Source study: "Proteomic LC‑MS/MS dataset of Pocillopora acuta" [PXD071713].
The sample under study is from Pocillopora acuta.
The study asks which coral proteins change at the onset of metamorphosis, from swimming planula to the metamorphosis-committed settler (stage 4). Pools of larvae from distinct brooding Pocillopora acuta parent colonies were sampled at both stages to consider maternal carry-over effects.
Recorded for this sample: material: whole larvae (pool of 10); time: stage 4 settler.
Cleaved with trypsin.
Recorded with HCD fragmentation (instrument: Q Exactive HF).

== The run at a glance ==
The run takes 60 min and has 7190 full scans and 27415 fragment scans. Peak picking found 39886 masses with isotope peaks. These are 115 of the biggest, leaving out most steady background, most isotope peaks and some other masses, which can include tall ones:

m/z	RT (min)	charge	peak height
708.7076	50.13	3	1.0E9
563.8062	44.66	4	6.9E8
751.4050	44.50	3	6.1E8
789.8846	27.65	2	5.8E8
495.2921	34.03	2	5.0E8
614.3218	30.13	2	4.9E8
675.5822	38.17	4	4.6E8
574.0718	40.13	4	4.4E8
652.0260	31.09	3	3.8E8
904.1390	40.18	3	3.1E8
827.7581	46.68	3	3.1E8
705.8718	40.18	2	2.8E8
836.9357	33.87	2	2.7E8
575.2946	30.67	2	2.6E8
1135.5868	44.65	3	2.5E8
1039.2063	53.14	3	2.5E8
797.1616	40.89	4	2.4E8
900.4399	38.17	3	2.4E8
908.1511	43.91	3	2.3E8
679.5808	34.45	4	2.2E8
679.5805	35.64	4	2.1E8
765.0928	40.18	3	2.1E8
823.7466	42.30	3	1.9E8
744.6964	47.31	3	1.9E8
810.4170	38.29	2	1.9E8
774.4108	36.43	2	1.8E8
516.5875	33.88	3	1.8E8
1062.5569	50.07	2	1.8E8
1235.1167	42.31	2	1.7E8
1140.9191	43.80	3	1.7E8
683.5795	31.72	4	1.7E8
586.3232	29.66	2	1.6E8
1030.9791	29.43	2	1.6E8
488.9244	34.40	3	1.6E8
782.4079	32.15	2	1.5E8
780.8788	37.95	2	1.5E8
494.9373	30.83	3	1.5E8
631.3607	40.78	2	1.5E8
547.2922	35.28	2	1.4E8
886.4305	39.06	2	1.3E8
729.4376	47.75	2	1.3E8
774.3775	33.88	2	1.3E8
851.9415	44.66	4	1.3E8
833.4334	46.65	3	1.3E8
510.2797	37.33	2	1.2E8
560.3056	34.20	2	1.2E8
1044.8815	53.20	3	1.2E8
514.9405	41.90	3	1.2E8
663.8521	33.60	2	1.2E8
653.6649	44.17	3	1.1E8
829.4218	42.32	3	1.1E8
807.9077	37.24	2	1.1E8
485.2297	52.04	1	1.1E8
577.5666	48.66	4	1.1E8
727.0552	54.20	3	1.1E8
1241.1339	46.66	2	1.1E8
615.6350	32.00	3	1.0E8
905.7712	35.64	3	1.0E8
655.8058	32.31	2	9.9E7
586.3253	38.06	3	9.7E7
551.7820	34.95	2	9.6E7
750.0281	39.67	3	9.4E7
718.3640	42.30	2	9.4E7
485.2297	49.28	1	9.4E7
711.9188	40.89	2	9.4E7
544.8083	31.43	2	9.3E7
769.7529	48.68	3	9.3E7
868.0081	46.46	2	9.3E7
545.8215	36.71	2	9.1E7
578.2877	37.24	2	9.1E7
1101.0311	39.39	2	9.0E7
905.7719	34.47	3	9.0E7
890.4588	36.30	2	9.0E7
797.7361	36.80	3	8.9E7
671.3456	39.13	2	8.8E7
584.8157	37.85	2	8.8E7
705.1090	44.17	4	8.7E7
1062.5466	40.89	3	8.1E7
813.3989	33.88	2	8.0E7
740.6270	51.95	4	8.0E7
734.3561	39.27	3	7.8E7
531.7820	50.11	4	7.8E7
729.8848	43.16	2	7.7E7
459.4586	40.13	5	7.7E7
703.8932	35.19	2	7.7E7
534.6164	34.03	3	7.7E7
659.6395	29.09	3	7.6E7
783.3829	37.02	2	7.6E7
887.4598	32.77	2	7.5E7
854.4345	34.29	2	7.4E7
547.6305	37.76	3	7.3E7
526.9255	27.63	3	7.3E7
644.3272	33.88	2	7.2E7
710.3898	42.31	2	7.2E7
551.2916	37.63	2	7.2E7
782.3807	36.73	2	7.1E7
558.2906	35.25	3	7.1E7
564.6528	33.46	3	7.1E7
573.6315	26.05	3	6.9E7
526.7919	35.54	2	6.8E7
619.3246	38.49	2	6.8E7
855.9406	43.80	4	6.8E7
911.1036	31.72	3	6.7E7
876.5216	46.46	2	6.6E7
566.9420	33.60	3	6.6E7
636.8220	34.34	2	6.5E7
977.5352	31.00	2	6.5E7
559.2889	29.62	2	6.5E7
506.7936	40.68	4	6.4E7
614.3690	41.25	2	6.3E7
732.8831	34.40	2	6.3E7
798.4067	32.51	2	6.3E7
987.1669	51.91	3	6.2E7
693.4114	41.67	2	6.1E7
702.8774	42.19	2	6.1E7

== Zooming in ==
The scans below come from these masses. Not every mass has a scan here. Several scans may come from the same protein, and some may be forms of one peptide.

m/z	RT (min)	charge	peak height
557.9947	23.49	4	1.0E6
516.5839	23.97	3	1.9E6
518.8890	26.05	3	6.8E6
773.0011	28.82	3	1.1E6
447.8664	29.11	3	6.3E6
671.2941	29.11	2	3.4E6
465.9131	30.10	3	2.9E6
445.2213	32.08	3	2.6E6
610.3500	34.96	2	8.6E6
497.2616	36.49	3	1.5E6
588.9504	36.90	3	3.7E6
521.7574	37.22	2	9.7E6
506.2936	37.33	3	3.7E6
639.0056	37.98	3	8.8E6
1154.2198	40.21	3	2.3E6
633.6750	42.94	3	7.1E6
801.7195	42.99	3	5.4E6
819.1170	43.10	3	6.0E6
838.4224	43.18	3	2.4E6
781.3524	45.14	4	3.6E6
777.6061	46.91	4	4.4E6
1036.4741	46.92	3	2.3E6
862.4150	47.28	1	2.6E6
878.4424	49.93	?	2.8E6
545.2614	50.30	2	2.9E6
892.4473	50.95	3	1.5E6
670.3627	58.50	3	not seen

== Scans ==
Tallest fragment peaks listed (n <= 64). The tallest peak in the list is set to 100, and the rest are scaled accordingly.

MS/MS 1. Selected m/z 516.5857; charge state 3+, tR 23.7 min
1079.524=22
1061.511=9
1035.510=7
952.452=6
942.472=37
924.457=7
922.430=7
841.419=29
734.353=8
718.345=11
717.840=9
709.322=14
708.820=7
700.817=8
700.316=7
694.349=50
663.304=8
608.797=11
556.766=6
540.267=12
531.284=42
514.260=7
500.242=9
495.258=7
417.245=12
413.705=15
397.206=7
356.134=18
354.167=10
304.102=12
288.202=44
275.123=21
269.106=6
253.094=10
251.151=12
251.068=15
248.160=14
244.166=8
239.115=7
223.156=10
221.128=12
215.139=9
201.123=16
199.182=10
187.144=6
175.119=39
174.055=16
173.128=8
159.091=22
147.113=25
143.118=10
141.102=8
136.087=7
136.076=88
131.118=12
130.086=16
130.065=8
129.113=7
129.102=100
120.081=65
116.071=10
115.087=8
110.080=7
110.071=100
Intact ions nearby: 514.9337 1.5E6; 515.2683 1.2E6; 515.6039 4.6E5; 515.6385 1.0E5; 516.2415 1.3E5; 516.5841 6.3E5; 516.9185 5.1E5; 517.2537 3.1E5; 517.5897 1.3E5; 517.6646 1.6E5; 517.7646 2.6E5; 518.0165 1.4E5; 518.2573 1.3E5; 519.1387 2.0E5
First choice: no peptide assigned

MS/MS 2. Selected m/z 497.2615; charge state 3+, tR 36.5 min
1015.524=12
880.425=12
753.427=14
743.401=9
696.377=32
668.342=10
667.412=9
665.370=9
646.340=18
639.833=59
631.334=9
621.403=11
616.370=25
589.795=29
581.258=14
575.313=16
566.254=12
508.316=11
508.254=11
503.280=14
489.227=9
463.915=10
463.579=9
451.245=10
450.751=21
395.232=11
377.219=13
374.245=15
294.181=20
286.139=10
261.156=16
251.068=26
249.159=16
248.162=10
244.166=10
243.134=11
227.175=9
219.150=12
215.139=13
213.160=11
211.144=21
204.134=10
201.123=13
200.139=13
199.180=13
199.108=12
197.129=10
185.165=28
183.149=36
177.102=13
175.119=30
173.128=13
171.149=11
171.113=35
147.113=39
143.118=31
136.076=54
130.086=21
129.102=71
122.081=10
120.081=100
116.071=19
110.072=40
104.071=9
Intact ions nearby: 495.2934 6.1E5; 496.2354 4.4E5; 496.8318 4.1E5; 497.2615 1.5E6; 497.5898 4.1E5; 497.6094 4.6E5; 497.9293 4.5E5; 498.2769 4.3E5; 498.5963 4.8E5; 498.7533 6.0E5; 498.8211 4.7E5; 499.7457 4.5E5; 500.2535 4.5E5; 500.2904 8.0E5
First choice: TPLYDFHLELGGK
Chance of being right: 99%
Source protein: Aminomethyltransferase (PMEA_00004729, A0AAU9WD72, Pocillopora meandrina)
Peak labels: 110.072 = H immonium, 120.081 = F immonium, 129.102 = y1-H2O, 130.086 = y1-NH3, 136.076 = Y immonium, 147.113 = y1, 171.113 = a2, 183.149 = int. PL-CO, 199.108 = b2, 204.134 = y2, 211.144 = int. PL, 215.139 = int. LE-CO, 243.134 = int. LE, 261.156 = y3, 294.181 = b3-H2O, 374.245 = y4, 377.219 = y7++, 450.751 = y8++, 463.579 = y12+++, 463.915 = y12+++ isotope, 503.280 = y5, 589.795 = y10++, 616.370 = y6, 646.340 = y11++, 753.427 = y7, 1015.524 = y9

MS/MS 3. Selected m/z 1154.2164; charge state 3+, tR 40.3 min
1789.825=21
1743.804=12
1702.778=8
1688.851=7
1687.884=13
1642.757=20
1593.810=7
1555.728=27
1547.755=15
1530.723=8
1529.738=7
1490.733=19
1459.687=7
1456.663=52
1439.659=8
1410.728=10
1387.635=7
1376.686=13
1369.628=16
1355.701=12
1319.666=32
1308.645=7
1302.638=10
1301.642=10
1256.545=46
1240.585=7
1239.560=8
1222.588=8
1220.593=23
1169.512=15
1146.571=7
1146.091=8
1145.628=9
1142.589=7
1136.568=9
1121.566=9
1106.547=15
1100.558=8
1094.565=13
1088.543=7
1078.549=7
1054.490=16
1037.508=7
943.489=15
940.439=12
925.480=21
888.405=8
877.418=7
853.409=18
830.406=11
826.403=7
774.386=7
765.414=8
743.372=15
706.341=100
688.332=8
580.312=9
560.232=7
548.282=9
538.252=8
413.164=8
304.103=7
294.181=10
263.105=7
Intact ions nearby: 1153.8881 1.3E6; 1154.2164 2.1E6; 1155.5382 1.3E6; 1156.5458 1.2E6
First choice: ELTVHYSIYNVGNGPATSVSLSDNSFPADEFK picked at isotope +2
Chance of being right: 99%
Source protein: Translocon-associated protein subunit beta (pdam_00000167, A0A3M6UWP4, Pocillopora damicornis)
Peak labels: 294.181 = y2, 413.164 = int. PADE, 538.252 = y4, 560.232 = int. PADEF, 580.312 = b5, 688.332 = y6-H2O, 706.341 = y6, 743.372 = b6, 774.386 = b14++, 830.406 = b7, 853.409 = y7, 925.480 = b8-H2O, 940.439 = y8, 943.489 = b8, 1054.490 = y9, 1088.543 = b9-H2O, 1106.547 = b9, 1136.568 = b22-H2O++, 1169.512 = y10, 1220.593 = b10, 1256.545 = y11, 1301.642 = b11-H2O, 1302.638 = b11-NH3, 1319.666 = b11, 1369.628 = y12, 1376.686 = b12, 1456.663 = y13, 1490.733 = b13, 1529.738 = b14-H2O, 1530.723 = b14-NH3, 1547.755 = b14, 1555.728 = y14, 1642.757 = y15, 1743.804 = y16

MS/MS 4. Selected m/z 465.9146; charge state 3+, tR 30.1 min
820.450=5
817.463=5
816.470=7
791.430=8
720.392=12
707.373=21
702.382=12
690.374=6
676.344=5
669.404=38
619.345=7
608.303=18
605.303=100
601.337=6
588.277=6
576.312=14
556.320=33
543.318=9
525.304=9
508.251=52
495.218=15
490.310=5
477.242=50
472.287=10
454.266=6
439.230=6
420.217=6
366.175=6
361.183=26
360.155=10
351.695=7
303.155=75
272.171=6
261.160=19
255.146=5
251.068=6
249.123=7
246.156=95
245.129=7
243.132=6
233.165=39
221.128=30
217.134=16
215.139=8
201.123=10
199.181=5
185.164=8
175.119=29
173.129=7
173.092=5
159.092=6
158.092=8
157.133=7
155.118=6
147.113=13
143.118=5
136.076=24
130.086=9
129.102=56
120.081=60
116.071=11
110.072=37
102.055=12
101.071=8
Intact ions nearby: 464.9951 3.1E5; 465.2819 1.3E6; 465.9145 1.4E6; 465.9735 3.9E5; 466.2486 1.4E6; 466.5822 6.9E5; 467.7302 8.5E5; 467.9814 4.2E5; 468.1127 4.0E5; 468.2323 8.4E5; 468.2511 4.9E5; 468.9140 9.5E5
First choice: TFKLETAPFDAR
Chance of being right: 99%
Source protein: Cytochrome c oxidase subunit (pdam_00024168, A0A3M6TF57, Pocillopora damicornis)
Peak labels: 102.055 = E immonium, 120.081 = F immonium, 158.092 = y1-NH3, 173.092 = int. TA, 175.119 = y1, 215.139 = int. LE-CO, 217.134 = int. PF-CO, 221.128 = a2, 243.132 = int. LE, 245.129 = int. PF, 246.156 = y2, 249.123 = b2, 303.155 = y5++, 351.695 = b6-H2O++, 360.155 = int. PFD, 361.183 = y3, 472.287 = b4-H2O, 508.251 = y4, 588.277 = y5-NH3, 601.337 = b5-H2O, 605.303 = y5, 619.345 = b5, 676.344 = y6, 702.382 = b6-H2O, 720.392 = b6, 791.430 = b7
Probable second peptide in the scan: DIHEIVLVGGSTR [z=3] - 366.175 = b3, 420.217 = y4, 477.242 = y5, 495.218 = b4, 576.312 = y6, 608.303 = b5, 707.373 = b6, 820.450 = b7

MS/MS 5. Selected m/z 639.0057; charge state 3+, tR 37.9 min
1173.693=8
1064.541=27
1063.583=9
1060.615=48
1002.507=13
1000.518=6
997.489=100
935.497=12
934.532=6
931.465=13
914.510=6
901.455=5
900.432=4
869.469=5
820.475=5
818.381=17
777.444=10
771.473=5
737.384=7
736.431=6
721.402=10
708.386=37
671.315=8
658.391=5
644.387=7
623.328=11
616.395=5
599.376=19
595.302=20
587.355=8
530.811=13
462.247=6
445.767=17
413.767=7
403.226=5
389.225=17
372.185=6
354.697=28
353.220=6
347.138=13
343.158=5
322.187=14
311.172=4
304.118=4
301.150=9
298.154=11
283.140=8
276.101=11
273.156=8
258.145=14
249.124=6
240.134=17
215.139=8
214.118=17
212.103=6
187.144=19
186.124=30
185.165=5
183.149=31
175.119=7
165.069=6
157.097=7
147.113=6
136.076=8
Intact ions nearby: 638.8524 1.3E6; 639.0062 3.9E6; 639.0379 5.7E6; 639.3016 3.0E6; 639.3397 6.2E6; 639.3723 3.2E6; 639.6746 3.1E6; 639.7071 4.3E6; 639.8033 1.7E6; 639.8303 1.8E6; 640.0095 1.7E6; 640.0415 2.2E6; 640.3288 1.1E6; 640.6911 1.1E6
First choice: IPRPPM(ox)PIPYNPFFGR
Chance of being right: 99%
Source protein: EGF-like domain-containing protein (pdam_00007746, A0A3M6V004, Pocillopora damicornis)
Peak labels: 136.076 = Y immonium, 175.119 = y1, 183.149 = a2, 354.697 = b6++, 403.226 = b7++, 595.302 = int. PRPPM(ox), 623.328 = y5, 644.387 = b6-CH4SO, 708.386 = b6, 737.384 = y6, 869.469 = y15-CH4SO++, 900.432 = y7, 901.455 = y15++, 997.489 = y8
Probable second peptide in the scan: GVTIASGGVLPNIHPELLK [z=3] - 147.113 = y1, 157.097 = b2, 258.145 = b3, 599.376 = y5, 736.431 = y6, 1060.615 = y9, 1173.693 = y10

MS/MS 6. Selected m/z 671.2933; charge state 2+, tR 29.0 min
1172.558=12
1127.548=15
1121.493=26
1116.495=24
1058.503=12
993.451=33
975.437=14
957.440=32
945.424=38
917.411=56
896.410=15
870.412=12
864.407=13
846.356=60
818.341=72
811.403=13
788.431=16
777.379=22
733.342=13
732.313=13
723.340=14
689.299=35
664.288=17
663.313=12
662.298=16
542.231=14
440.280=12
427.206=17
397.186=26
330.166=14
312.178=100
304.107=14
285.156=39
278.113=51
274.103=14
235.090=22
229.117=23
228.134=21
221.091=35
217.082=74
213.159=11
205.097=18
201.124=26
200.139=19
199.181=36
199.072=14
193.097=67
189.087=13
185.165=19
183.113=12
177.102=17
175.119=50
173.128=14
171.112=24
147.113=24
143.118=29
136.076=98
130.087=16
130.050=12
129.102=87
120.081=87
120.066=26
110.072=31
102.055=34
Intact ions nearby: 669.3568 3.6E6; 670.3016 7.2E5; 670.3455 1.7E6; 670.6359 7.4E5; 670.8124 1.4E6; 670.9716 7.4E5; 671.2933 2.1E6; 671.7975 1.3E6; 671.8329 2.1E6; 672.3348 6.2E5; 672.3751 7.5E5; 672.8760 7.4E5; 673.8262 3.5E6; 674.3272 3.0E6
First choice: GYGFVEFDDHR
Chance of being right: 99%
Source protein: RRM domain-containing protein (pdam_00000505, A0A3M6TYB2, Pocillopora damicornis)
Peak labels: 102.055 = E immonium, 110.072 = H immonium, 120.081 = F immonium, 136.076 = Y immonium, 175.119 = y1, 177.102 = int. GF-CO, 193.097 = a2, 201.124 = int. VE-CO, 205.097 = int. GF, 221.091 = b2, 229.117 = int. VE, 278.113 = b3, 312.178 = y2, 427.206 = y3, 542.231 = y4, 689.299 = y5, 818.341 = y6, 917.411 = y7, 1121.493 = y9

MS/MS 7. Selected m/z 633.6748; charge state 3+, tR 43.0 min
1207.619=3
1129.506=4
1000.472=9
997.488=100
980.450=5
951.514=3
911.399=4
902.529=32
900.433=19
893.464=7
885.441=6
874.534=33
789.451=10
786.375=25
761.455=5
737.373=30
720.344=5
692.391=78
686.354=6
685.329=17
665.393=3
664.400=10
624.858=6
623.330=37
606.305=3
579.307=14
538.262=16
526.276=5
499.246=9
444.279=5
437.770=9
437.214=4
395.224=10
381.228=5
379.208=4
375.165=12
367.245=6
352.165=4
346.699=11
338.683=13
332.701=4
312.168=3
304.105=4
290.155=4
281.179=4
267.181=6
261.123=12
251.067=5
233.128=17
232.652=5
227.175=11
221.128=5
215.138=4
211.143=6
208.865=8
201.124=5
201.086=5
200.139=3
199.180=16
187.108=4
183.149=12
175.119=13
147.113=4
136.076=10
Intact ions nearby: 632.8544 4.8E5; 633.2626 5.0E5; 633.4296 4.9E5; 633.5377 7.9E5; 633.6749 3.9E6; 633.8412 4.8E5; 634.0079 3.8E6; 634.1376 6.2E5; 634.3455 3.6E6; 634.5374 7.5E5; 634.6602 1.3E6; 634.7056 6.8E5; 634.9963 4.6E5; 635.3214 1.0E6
Relative to scan 5, this peptide measures about 15.99 Da lighter. The peaks in common include that scan's y1, y5, y6, y7 and y8. Shifted by that mass, divided by the ion's charge: that scan's b6 to 692.391, b6++ to 346.699, b7++ to 395.224, y15++ to 893.464.
First choice: IPRPPMPIPYNPFFGR
Chance of being right: 99%
Source protein: EGF-like domain-containing protein (pdam_00007746, A0A3M6V004, Pocillopora damicornis)
Peak labels: 136.076 = Y immonium, 175.119 = y1, 183.149 = a2, 211.143 = b2, 232.652 = b4++, 233.128 = int. PY-CO, 261.123 = int. PY, 281.179 = b5++, 312.168 = y5++, 346.699 = b6++, 352.165 = int. FFG, 367.245 = b3, 375.165 = int. PYN, 379.208 = y3, 395.224 = b7++, 499.246 = y8++, 526.276 = y4, 579.307 = int. PRPPM, 606.305 = y5-NH3, 623.330 = y5, 664.400 = a6, 692.391 = b6, 720.344 = y6-NH3, 737.373 = y6, 874.534 = a8, 893.464 = y15++, 900.433 = y7, 902.529 = b8, 997.488 = y8, 1207.619 = y10

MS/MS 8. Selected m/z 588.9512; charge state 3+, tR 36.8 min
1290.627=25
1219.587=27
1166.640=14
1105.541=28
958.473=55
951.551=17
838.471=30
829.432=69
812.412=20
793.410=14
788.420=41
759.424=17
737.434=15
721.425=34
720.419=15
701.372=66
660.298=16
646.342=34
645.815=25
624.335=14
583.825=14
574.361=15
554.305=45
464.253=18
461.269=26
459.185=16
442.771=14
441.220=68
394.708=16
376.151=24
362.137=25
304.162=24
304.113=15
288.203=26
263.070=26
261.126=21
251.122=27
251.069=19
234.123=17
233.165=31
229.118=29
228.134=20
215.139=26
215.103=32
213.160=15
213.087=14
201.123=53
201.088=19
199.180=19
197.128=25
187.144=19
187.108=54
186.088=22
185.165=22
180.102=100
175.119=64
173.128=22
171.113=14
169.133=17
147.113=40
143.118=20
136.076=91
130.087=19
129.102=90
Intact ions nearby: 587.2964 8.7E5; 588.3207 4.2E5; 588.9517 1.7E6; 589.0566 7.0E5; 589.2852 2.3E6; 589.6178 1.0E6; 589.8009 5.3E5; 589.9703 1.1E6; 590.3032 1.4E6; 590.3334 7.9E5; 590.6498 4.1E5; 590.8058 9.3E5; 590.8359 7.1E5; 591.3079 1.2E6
First choice: IM(ox)DVANFEQFLHER
Chance of being right: 99%
Source protein: Large ribosomal subunit protein eL22 (pdam_00024707, A0A3M6UBZ1, Pocillopora damicornis)
Peak labels: 175.119 = y1, 197.128 = b2-CH4SO, 261.126 = b2, 304.162 = y2, 362.137 = int. M(ox)DV, 376.151 = b3, 441.220 = y3, 554.305 = y4, 645.815 = y10++, 660.298 = b6, 701.372 = y5, 812.412 = y6-NH3, 829.432 = y6, 958.473 = y7, 1105.541 = y8, 1219.587 = y9, 1290.627 = y10

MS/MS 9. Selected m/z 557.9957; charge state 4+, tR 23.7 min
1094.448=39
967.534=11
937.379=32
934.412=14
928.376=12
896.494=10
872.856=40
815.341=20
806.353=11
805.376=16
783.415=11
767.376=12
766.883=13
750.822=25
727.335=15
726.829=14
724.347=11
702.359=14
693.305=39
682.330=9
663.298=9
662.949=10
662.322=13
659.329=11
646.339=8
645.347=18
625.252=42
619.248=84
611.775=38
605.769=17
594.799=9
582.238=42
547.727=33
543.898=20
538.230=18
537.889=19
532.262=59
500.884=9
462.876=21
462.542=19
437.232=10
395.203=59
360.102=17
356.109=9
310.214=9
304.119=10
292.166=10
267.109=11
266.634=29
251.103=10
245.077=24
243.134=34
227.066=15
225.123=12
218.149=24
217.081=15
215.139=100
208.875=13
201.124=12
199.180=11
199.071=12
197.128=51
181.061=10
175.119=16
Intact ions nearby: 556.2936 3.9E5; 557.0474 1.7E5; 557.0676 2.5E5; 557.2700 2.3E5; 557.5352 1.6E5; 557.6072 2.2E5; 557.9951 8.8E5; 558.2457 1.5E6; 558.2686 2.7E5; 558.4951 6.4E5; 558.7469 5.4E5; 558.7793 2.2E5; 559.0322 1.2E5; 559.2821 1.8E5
First choice: ELIEDEDYKC(cam)EC(cam)LHGYR
Chance of being right: 99%
Source protein: EGF-like domain-containing protein (pdam_00007746, A0A3M6V004, Pocillopora damicornis)
Peak labels: 175.119 = y1, 215.139 = a2, 217.081 = int. ED-CO, 225.123 = b2-H2O, 227.066 = int. ED-H2O, 243.134 = b2, 245.077 = int. ED, 266.634 = y4++, 292.166 = int. YK, 360.102 = int. DED, 395.203 = y3, 462.542 = y10+++, 462.876 = y10+++ isotope, 500.884 = y11+++, 532.262 = y4, 543.898 = y12+++, 547.727 = y8++, 582.238 = y13+++, 611.775 = y9++, 625.252 = y14+++, 645.347 = y5, 662.949 = y15+++, 693.305 = y10++, 750.822 = y11++, 805.376 = y6, 815.341 = y12++, 872.856 = y13++, 928.376 = y14-H2O++, 934.412 = y7, 937.379 = y14++, 1094.448 = y8

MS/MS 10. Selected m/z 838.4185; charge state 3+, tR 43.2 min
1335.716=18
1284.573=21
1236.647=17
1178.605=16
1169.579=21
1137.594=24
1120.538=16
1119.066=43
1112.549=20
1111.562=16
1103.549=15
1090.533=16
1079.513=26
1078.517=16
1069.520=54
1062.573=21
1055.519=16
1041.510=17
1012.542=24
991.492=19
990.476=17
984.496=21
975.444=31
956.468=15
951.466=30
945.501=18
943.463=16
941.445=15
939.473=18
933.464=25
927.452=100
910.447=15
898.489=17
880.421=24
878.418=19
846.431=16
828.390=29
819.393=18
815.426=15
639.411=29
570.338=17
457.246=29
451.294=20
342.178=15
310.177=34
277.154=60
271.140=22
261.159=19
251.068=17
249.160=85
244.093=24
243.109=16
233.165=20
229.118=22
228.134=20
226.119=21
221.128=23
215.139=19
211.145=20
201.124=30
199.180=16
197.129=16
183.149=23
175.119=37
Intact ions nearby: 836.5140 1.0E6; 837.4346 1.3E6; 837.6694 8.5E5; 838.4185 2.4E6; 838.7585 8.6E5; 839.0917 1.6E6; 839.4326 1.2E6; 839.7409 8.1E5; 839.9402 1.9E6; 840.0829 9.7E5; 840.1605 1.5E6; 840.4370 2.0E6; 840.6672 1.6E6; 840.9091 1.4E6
First choice: no confident match

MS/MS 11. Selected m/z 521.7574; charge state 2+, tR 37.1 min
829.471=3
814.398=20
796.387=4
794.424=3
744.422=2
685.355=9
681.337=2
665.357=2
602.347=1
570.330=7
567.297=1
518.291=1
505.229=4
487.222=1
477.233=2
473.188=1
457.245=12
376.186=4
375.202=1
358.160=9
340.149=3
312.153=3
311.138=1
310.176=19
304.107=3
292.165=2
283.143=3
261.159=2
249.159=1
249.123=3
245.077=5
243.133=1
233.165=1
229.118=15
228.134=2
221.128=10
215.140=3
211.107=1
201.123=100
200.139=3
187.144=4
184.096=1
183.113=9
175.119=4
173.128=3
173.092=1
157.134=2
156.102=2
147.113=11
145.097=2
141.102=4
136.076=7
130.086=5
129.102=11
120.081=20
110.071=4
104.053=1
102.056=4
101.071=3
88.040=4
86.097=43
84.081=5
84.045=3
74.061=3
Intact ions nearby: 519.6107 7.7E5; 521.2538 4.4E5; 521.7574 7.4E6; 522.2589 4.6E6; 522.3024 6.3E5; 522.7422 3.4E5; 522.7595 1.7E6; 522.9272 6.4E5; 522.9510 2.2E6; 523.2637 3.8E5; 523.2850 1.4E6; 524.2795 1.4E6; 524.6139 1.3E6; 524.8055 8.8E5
First choice: DLEDIFYK
Chance of being right: 99%
Source protein: RRM domain-containing protein (pdam_00003692, A0A3M6UEI9, Pocillopora damicornis)
Peak labels: 84.045 = E-H2O immonium, 84.081 = K-NH3 immonium, 86.097 = L/I immonium, 88.040 = a1, 102.056 = E immonium, 120.081 = F immonium, 129.102 = y1-H2O, 130.086 = y1-NH3, 136.076 = Y immonium, 147.113 = y1, 201.123 = a2, 211.107 = b2-H2O, 215.140 = int. LE-CO, 229.118 = b2, 233.165 = int. IF-CO, 243.133 = int. LE, 245.077 = int. ED, 261.159 = int. IF, 283.143 = int. FY-CO, 292.165 = y2-H2O, 310.176 = y2, 311.138 = int. FY, 340.149 = b3-H2O, 358.160 = b3, 376.186 = int. DIF, 457.245 = y3, 473.188 = b4, 505.229 = int. EDIF, 570.330 = y4, 685.355 = y5, 796.387 = y6-H2O, 814.398 = y6

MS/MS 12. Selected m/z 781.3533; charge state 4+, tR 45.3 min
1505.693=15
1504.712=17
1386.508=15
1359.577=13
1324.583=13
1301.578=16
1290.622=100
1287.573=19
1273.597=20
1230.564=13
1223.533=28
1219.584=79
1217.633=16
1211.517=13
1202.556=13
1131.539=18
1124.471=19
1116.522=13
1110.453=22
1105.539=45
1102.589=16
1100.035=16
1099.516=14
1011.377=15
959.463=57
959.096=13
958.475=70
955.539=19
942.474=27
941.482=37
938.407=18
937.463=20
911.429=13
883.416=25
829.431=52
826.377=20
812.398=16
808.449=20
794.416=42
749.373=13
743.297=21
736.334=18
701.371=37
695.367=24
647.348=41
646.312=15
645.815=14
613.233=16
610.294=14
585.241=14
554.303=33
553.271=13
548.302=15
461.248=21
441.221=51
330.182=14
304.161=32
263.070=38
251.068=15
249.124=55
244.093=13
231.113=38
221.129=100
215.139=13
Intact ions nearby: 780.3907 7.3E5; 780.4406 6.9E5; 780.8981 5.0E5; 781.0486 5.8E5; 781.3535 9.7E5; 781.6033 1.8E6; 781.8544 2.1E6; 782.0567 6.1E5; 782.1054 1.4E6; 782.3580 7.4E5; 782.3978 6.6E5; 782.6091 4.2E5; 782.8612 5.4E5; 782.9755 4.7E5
Against scan 8, the neutral mass is about 1357.55 Da heavier. The peaks in common include scan 8's y4, y5, y6, y7, y8, y9, y10 and y10++.
First choice: FTVDC(cam)THPVEDGIM(ox)DVANFEQFLHER
Chance of being right: 99%
Source protein: Large ribosomal subunit protein eL22 (pdam_00024707, A0A3M6UBZ1, Pocillopora damicornis)
Peak labels: 221.129 = a2, 231.113 = b2-H2O, 249.124 = b2, 263.070 = int. M(ox)D, 304.161 = y2, 330.182 = b3-H2O, 441.221 = y3, 553.271 = y8++, 554.303 = y4, 610.294 = y9++, 645.815 = y10++, 646.312 = y10++ isotope, 701.371 = y5, 736.334 = b13++, 812.398 = y6-NH3, 826.377 = y13++, 829.431 = y6, 911.429 = y15++, 958.475 = y7, 1105.539 = y8, 1131.539 = y19++, 1202.556 = y9-NH3, 1211.517 = b21++, 1219.584 = y9, 1273.597 = y10-NH3, 1290.622 = y10, 1504.712 = y12

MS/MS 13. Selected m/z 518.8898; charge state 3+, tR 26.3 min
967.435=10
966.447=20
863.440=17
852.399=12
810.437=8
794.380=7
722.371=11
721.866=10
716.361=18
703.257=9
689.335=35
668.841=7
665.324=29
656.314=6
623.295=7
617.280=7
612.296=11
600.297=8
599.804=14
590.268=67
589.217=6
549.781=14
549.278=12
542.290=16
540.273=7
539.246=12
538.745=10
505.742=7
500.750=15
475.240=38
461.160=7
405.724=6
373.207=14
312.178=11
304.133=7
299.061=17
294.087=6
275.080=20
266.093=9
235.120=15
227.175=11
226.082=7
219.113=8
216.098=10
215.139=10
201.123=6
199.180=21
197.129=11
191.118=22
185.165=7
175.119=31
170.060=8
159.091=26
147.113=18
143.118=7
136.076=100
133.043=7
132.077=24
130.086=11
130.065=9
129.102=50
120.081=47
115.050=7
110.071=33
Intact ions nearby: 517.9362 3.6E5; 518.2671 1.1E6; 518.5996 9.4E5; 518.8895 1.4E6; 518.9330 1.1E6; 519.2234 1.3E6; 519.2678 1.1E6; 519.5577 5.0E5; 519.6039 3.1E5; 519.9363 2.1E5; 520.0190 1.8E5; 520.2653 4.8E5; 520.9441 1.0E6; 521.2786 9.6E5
First choice: NC(cam)WQNYVDFH(ox)R
Chance of being right: 55%
Source protein: Cytochrome c oxidase subunit (pdam_00024168, A0A3M6TF57, Pocillopora damicornis), if the peptide is right
Peak labels: 110.071 = H immonium, 120.081 = F immonium, 133.043 = C(cam) immonium, 136.076 = Y immonium, 159.091 = W immonium, 175.119 = y1, 275.080 = b2, 461.160 = b3, 475.240 = y3, 538.745 = y8-H2O++, 539.246 = y8-NH3++, 589.217 = b4, 590.268 = y4, 689.335 = y5, 703.257 = b5, 852.399 = y6, 966.447 = y7

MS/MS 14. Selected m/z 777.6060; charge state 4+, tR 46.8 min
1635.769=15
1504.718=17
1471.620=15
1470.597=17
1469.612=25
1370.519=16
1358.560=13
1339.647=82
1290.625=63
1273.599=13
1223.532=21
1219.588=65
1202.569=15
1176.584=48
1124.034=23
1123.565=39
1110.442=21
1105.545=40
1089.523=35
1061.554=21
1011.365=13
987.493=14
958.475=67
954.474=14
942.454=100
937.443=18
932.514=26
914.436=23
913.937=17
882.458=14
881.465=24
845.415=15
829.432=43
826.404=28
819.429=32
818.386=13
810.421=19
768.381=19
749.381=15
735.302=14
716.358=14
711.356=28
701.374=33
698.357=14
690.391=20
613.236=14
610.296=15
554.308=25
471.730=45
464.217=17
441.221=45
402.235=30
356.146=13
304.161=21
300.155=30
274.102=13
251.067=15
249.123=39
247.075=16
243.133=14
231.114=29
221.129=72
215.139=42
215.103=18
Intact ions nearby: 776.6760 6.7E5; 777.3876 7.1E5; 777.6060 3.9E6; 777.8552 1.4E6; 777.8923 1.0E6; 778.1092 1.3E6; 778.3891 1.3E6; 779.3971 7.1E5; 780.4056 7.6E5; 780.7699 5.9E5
First choice: FTVDC(cam)THPVEDGIMDVANFEQFLHER picked at isotope +1
Chance of being right: 99%
Source protein: Large ribosomal subunit protein eL22 (pdam_00024707, A0A3M6UBZ1, Pocillopora damicornis)
Peak labels: 221.129 = a2, 231.114 = b2-H2O, 249.123 = b2, 304.161 = y2, 441.221 = y3, 554.308 = y4, 610.296 = y9++, 701.374 = y5, 818.386 = y13++, 829.432 = y6, 958.475 = y7, 1105.545 = y8, 1202.569 = y9-NH3, 1219.588 = y9, 1273.599 = y10-NH3, 1290.625 = y10, 1358.560 = b12, 1504.718 = y12, 1635.769 = y13

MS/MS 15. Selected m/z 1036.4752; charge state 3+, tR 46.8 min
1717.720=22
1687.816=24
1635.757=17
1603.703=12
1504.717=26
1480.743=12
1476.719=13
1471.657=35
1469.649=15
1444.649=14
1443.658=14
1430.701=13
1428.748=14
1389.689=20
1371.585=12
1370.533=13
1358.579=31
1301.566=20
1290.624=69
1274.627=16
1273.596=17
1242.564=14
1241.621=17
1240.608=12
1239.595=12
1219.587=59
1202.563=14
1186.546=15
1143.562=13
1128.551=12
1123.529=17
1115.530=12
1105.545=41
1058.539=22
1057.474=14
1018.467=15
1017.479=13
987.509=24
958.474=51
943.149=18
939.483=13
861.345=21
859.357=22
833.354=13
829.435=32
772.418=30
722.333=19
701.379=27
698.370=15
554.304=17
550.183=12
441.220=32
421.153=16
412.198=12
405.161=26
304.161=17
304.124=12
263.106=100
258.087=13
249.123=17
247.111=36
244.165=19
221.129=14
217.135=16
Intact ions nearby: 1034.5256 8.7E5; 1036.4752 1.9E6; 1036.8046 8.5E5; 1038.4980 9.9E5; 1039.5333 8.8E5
First choice: FTVDC(cam)THPVEDGIMDVANFEQFLHER picked at isotope +1
Chance of being right: 99%
Source protein: Large ribosomal subunit protein eL22 (pdam_00024707, A0A3M6UBZ1, Pocillopora damicornis)
Peak labels: 221.129 = a2, 249.123 = b2, 304.161 = y2, 441.220 = y3, 554.304 = y4, 701.379 = y5, 829.435 = y6, 859.357 = b15++, 958.474 = y7, 1057.474 = b9, 1105.545 = y8, 1123.529 = y19++, 1202.563 = y9-NH3, 1219.587 = y9, 1273.596 = y10-NH3, 1290.624 = y10, 1358.579 = b12, 1389.689 = y11, 1443.658 = a13, 1444.649 = a13 isotope, 1471.657 = b13, 1504.717 = y12, 1635.757 = y13, 1717.720 = b15

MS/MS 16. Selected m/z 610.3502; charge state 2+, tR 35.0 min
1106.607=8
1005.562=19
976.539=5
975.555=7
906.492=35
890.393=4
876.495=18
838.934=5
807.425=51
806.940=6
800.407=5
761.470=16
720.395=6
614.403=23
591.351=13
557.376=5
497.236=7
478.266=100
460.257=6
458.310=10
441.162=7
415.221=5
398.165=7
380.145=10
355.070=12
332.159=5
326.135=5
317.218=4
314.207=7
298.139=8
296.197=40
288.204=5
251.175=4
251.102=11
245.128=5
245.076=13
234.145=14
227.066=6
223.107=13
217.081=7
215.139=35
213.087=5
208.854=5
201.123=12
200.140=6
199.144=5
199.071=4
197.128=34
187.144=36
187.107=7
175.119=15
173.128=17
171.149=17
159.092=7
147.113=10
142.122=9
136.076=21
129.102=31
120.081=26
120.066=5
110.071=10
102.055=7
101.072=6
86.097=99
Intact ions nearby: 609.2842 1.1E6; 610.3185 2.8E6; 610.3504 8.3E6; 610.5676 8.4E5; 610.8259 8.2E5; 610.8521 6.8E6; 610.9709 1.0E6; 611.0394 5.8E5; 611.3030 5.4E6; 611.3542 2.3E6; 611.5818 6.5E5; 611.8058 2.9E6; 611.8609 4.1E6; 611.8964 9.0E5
First choice: ITVVSEIPFSK
Chance of being right: 99%
Source protein: Large ribosomal subunit protein eL22 (pdam_00024707, A0A3M6UBZ1, Pocillopora damicornis)
Peak labels: 86.097 = L/I immonium, 102.055 = E immonium, 120.081 = F immonium, 129.102 = y1-H2O, 147.113 = y1, 171.149 = int. VV-CO, 173.128 = int. TV-CO, 187.107 = int. VS, 187.144 = a2, 197.128 = b2-H2O, 199.071 = int. SE-H2O, 199.144 = int. VV, 201.123 = int. TV, 215.139 = b2, 217.081 = int. SE, 234.145 = y2, 245.128 = int. PF, 296.197 = b3-H2O, 314.207 = b3, 332.159 = int. PFS, 415.221 = int. VVSE, 460.257 = y4-H2O, 478.266 = y4, 591.351 = y5, 720.395 = y6, 807.425 = y7, 906.492 = y8, 1005.562 = y9, 1106.607 = y10

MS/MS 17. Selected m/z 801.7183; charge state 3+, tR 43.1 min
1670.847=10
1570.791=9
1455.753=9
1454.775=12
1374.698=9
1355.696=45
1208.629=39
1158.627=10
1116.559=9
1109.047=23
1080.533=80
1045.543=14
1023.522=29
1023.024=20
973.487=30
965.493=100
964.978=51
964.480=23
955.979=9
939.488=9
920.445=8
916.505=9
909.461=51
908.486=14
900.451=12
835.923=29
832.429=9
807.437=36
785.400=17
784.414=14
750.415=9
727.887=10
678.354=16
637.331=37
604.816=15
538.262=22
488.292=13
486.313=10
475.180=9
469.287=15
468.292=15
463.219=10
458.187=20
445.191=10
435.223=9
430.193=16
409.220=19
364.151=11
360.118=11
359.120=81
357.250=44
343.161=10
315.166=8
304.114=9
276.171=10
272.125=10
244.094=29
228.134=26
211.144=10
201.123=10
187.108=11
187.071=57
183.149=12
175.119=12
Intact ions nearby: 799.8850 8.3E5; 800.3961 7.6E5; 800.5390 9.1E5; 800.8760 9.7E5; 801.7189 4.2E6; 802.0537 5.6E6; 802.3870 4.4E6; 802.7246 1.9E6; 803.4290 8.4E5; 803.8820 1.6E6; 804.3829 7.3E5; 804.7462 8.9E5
First choice: DAGDVQFTDVFKDGTGIVEFSR
Chance of being right: 99%
Source protein: RRM domain-containing protein (pdam_00003692, A0A3M6UEI9, Pocillopora damicornis)
Peak labels: 175.119 = y1, 187.071 = b2, 244.094 = b3, 272.125 = int. GDV, 276.171 = int. FK, 343.161 = int. DVQ, 359.120 = b4, 364.151 = int. FTD, 409.220 = y3, 430.193 = a5, 458.187 = b5, 463.219 = int. FTDV, 538.262 = y4, 604.816 = y11++, 637.331 = y5, 678.354 = y12++, 727.887 = y13++, 750.415 = y6, 785.400 = y14++, 807.437 = y7, 835.923 = y15++, 900.451 = y16-H2O++, 908.486 = y8, 909.461 = y16++, 964.480 = y17-H2O++, 964.978 = y17-NH3++, 973.487 = y17++, 1023.024 = y18++, 1023.522 = y18++ isotope, 1080.533 = y10, 1109.047 = y20++, 1208.629 = y11, 1355.696 = y12, 1454.775 = y13, 1670.847 = y15
Probable second peptide in the scan: LNSELEDALIDLEK [z=2] - 228.134 = b2, 315.166 = b3, 916.505 = y8, 1045.543 = y9, 1158.627 = y10, 1374.698 = y12

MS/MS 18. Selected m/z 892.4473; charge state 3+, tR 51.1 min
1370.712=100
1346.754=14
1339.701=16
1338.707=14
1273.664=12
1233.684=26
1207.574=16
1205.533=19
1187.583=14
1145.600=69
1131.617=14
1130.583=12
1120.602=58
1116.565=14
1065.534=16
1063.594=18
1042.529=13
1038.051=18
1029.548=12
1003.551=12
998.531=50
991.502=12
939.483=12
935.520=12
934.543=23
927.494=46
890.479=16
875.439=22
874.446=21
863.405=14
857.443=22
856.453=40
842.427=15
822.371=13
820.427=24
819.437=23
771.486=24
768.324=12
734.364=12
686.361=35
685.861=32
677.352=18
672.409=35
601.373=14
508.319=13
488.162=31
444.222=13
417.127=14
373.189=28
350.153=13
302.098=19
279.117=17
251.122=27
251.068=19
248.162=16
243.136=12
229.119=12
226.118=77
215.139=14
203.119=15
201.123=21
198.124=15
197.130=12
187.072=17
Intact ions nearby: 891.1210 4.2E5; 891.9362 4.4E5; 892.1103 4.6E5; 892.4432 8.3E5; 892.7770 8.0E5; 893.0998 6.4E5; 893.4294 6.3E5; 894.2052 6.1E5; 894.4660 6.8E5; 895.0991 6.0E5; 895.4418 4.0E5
First choice: DADDAIADLN(deam)GKELLGEYVALELAR
Chance of being right: 85%
Source protein: RRM domain-containing protein (pdam_00000505, A0A3M6TYB2, Pocillopora damicornis)
Peak labels: 187.072 = b2, 302.098 = b3, 417.127 = b4, 488.162 = b5, 601.373 = y5, 672.409 = y6, 771.486 = y7, 934.543 = y8, 1029.548 = y19-NH3++, 1038.051 = y19++, 1063.594 = y9, 1120.602 = y10, 1233.684 = y11, 1346.754 = y12
Probable second peptide in the scan: FMAATYTFTNGVPQFAASNFFLTK [z=3] - 248.162 = y2, 279.117 = b2, 350.153 = b3, 856.453 = y7, 927.494 = y8, 998.531 = y9, 1145.600 = y10, 1205.533 = b11, 1273.664 = y11, 1370.712 = y12

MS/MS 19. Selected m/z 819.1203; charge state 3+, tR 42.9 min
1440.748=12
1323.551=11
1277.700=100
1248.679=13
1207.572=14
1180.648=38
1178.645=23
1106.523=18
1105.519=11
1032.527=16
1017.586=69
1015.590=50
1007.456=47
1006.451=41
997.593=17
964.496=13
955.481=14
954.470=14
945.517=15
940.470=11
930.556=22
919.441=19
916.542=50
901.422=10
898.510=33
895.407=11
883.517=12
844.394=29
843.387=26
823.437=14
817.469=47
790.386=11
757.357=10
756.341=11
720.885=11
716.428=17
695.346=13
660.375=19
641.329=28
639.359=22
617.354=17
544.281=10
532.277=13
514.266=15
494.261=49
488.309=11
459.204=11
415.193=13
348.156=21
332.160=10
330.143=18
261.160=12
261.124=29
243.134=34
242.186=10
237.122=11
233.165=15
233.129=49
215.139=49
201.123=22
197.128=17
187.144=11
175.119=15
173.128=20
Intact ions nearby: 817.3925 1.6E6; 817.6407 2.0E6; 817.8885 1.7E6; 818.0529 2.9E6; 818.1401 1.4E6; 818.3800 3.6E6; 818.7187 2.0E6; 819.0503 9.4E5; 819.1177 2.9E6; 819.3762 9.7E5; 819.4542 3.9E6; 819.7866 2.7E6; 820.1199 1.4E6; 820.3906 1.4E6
First choice: EILKPAYTVYPYSLTVEEIVK
Chance of being right: 99%
Source protein: Uncharacterized protein (pdam_00013548, A0A3M6TD29, Pocillopora damicornis)
Peak labels: 215.139 = a2, 243.134 = b2, 330.143 = int. PYS-H2O, 332.160 = int. PAY, 348.156 = int. PYS, 488.309 = y4, 532.277 = int. PAYTV, 617.354 = y5, 639.359 = y11++, 695.346 = int. PAYTVY, 716.428 = y6, 720.885 = y12++, 817.469 = y7, 898.510 = b8-H2O, 930.556 = y8, 1015.590 = b9, 1017.586 = y9, 1178.645 = b10, 1180.648 = y10, 1277.700 = y11, 1440.748 = y12

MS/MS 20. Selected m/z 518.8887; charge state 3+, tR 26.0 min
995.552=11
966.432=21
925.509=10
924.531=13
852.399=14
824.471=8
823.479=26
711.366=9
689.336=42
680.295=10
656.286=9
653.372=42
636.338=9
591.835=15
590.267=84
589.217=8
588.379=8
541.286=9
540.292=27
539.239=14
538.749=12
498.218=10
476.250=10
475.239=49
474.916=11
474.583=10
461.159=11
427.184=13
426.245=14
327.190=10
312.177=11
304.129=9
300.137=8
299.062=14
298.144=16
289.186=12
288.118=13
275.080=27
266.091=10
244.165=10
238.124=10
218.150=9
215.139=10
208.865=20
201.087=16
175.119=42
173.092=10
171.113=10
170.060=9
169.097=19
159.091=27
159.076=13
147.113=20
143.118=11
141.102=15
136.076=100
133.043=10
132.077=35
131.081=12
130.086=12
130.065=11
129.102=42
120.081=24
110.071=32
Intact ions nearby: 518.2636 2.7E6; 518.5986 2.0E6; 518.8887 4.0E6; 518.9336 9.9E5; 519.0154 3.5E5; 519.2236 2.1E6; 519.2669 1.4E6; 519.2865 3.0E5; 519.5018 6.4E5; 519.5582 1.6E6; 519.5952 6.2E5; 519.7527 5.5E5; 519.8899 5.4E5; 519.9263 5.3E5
First choice: NC(cam)WQNYVDFH(ox)R
Chance of being right: 50%
Source protein: Cytochrome c oxidase subunit (pdam_00024168, A0A3M6TF57, Pocillopora damicornis), if the peptide is right
Peak labels: 110.071 = H immonium, 120.081 = F immonium, 133.043 = C(cam) immonium, 136.076 = Y immonium, 159.091 = W immonium, 175.119 = y1, 238.124 = y3++, 275.080 = b2, 461.159 = b3, 475.239 = y3, 538.749 = y8-H2O++, 539.239 = y8-NH3++, 589.217 = b4, 590.267 = y4, 689.336 = y5, 852.399 = y6, 966.432 = y7

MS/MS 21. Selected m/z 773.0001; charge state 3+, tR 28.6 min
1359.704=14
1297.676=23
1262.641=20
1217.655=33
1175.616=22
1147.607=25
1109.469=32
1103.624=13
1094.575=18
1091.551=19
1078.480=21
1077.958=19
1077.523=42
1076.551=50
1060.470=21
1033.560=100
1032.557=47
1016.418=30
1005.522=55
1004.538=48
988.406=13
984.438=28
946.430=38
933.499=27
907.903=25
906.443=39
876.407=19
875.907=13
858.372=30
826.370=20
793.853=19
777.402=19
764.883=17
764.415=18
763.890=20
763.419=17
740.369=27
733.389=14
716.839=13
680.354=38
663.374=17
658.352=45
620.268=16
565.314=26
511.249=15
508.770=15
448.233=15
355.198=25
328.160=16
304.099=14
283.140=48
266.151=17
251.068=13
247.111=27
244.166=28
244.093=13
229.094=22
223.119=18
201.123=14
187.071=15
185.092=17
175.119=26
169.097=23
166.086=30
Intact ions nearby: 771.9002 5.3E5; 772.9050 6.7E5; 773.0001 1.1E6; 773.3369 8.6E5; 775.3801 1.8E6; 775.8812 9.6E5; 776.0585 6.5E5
First choice: VGEGC(cam)VEFESREDM(ox)LDC(cam)LR
Chance of being right: 90%
Source protein: RRM domain-containing protein (pdam_00000505, A0A3M6TYB2, Pocillopora damicornis)
Peak labels: 175.119 = y1, 448.233 = y3, 793.853 = y12++, 826.370 = y13-CH4SO++, 858.372 = y13++, 875.907 = y14-CH4SO++, 876.407 = y14-CH4SO++ isotope, 907.903 = y14++, 984.438 = y16-CH4SO++, 1016.418 = y16++, 1109.469 = y18++

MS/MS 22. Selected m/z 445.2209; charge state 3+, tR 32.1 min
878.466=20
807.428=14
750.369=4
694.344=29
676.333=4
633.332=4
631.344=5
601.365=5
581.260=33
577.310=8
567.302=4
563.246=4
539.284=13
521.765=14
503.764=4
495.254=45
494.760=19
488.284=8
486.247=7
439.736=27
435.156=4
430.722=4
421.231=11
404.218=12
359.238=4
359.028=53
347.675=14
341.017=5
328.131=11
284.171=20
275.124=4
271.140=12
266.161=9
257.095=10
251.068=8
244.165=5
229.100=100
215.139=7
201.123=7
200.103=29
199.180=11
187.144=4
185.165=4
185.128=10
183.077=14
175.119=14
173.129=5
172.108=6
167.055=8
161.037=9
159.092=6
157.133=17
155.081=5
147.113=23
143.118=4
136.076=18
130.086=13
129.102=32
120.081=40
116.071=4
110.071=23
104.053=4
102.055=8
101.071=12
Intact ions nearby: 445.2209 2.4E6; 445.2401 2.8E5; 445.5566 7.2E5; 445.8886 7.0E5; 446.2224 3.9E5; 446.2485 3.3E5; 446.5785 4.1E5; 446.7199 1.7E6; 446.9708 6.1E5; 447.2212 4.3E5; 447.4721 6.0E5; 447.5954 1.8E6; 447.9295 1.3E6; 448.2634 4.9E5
First choice: LC(cam)AEDVDEVKR
Chance of being right: 25%
Source protein: NACHT domain-containing protein (pdam_00021468, A0A3M6TH34, Pocillopora damicornis), if the peptide is right
Peak labels: 102.055 = E immonium, 175.119 = y1, 266.161 = y4++, 430.722 = y7++, 486.247 = y8-H2O++, 495.254 = y8++, 521.765 = y9-H2O++

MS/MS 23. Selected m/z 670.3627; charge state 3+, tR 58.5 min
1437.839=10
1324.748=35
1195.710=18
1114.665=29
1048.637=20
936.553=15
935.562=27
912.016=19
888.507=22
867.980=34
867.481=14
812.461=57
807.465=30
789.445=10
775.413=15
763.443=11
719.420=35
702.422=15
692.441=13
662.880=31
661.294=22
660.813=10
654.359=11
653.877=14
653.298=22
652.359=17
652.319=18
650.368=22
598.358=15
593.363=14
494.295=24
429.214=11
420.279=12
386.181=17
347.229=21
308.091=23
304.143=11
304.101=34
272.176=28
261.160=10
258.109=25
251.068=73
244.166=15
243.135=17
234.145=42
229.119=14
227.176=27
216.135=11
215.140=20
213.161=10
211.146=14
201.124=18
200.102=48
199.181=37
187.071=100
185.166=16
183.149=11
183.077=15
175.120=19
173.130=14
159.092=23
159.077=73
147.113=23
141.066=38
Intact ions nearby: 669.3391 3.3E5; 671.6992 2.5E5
First choice: GEAQWIEFLKDVVFLSK
Chance of being right: 99%
Source protein: Uncharacterized protein (pdam_00013548, A0A3M6TD29, Pocillopora damicornis)
Peak labels: 147.113 = y1, 159.077 = a2, 159.092 = W immonium, 173.130 = int. LS-CO, 187.071 = b2, 200.102 = int. AQ, 201.124 = int. LS, 215.140 = int. IE-CO, 216.135 = y2-H2O, 234.145 = y2, 243.135 = int. IE, 258.109 = b3, 261.160 = int. FL, 347.229 = y3, 386.181 = int. AQW, 429.214 = int. WIE, 494.295 = y4, 593.363 = y5, 598.358 = y10++, 653.877 = y11-H2O++, 654.359 = y11-NH3++, 662.880 = y11++, 692.441 = y6, 719.420 = y12++, 789.445 = y7-H2O, 807.465 = y7, 812.461 = y13++, 867.481 = y14-H2O++, 867.980 = y14-NH3++, 912.016 = y15++, 935.562 = y8, 1048.637 = y9, 1195.710 = y10, 1324.748 = y11, 1437.839 = y12

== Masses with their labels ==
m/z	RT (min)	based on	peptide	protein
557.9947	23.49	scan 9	ELIEDEDYKC(cam)EC(cam)LHGYR	EGF-like domain-containing protein (A0A3M6V004)
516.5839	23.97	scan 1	unassigned	-
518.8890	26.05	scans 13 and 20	NC(cam)WQNYVDFH(ox)R (uncertain)	Cytochrome c oxidase subunit (A0A3M6TF57), if the peptide is right
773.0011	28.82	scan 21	VGEGC(cam)VEFESREDM(ox)LDC(cam)LR	RRM domain-containing protein (A0A3M6TYB2)
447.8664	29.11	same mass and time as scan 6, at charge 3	GYGFVEFDDHR	RRM domain-containing protein (A0A3M6TYB2)
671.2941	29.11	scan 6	GYGFVEFDDHR	RRM domain-containing protein (A0A3M6TYB2)
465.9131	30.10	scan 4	TFKLETAPFDAR	Cytochrome c oxidase subunit (A0A3M6TF57)
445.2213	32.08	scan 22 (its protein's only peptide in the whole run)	LC(cam)AEDVDEVKR (only a guess)	NACHT domain-containing protein (A0A3M6TH34), if the peptide is right (rests on one peptide)
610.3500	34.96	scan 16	ITVVSEIPFSK	Large ribosomal subunit protein eL22 (A0A3M6UBZ1)
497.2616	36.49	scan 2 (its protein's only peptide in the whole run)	TPLYDFHLELGGK	Aminomethyltransferase (A0AAU9WD72) (rests on one peptide)
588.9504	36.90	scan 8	IM(ox)DVANFEQFLHER	Large ribosomal subunit protein eL22 (A0A3M6UBZ1)
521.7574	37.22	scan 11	DLEDIFYK	RRM domain-containing protein (A0A3M6UEI9)
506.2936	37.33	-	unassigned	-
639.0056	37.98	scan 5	IPRPPM(ox)PIPYNPFFGR	EGF-like domain-containing protein (A0A3M6V004)
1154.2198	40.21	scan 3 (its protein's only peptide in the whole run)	ELTVHYSIYNVGNGPATSVSLSDNSFPADEFK picked at isotope +2	Translocon-associated protein subunit beta (A0A3M6UWP4) (rests on one peptide)
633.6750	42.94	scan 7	IPRPPMPIPYNPFFGR	EGF-like domain-containing protein (A0A3M6V004)
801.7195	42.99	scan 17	DAGDVQFTDVFKDGTGIVEFSR	RRM domain-containing protein (A0A3M6UEI9)
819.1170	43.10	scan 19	EILKPAYTVYPYSLTVEEIVK	Uncharacterized protein (A0A3M6TD29)
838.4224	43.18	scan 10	unassigned	-
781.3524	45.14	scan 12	FTVDC(cam)THPVEDGIM(ox)DVANFEQFLHER	Large ribosomal subunit protein eL22 (A0A3M6UBZ1)
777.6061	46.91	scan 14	FTVDC(cam)THPVEDGIMDVANFEQFLHER picked at isotope +1	Large ribosomal subunit protein eL22 (A0A3M6UBZ1)
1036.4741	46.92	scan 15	FTVDC(cam)THPVEDGIMDVANFEQFLHER picked at isotope +1	Large ribosomal subunit protein eL22 (A0A3M6UBZ1)
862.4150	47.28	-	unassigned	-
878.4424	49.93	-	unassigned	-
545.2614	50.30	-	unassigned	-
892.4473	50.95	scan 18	DADDAIADLN(deam)GKELLGEYVALELAR	RRM domain-containing protein (A0A3M6TYB2)
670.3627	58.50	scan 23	GEAQWIEFLKDVVFLSK	Uncharacterized protein (A0A3M6TD29)

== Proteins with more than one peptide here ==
- Scans 5, 7 and 9: 2 peptides of EGF-like domain-containing protein (pdam_00007746, A0A3M6V004, Pocillopora damicornis). These scans cover residues 124-139 and 409-425 of its 658 residues.
- Scans 6, 18 and 21: 3 peptides of RRM domain-containing protein (pdam_00000505, A0A3M6TYB2, Pocillopora damicornis). These scans cover residues 102-137 and 213-231 of its 344 residues.
- Scans 8, 12, 14, 15 and 16: 3 peptides of Large ribosomal subunit protein eL22 (pdam_00024707, A0A3M6UBZ1, Pocillopora damicornis). These scans cover residues 16-41 and 64-74 of its 124 residues.
- Scans 11 and 17: 2 peptides of RRM domain-containing protein (pdam_00003692, A0A3M6UEI9, Pocillopora damicornis). These scans cover residues 25-32 and 151-172 of its 268 residues.
- Scans 19 and 23: 2 peptides of Uncharacterized protein (pdam_00013548, A0A3M6TD29, Pocillopora damicornis). These scans cover residues 195-211 and 240-260 of its 369 residues.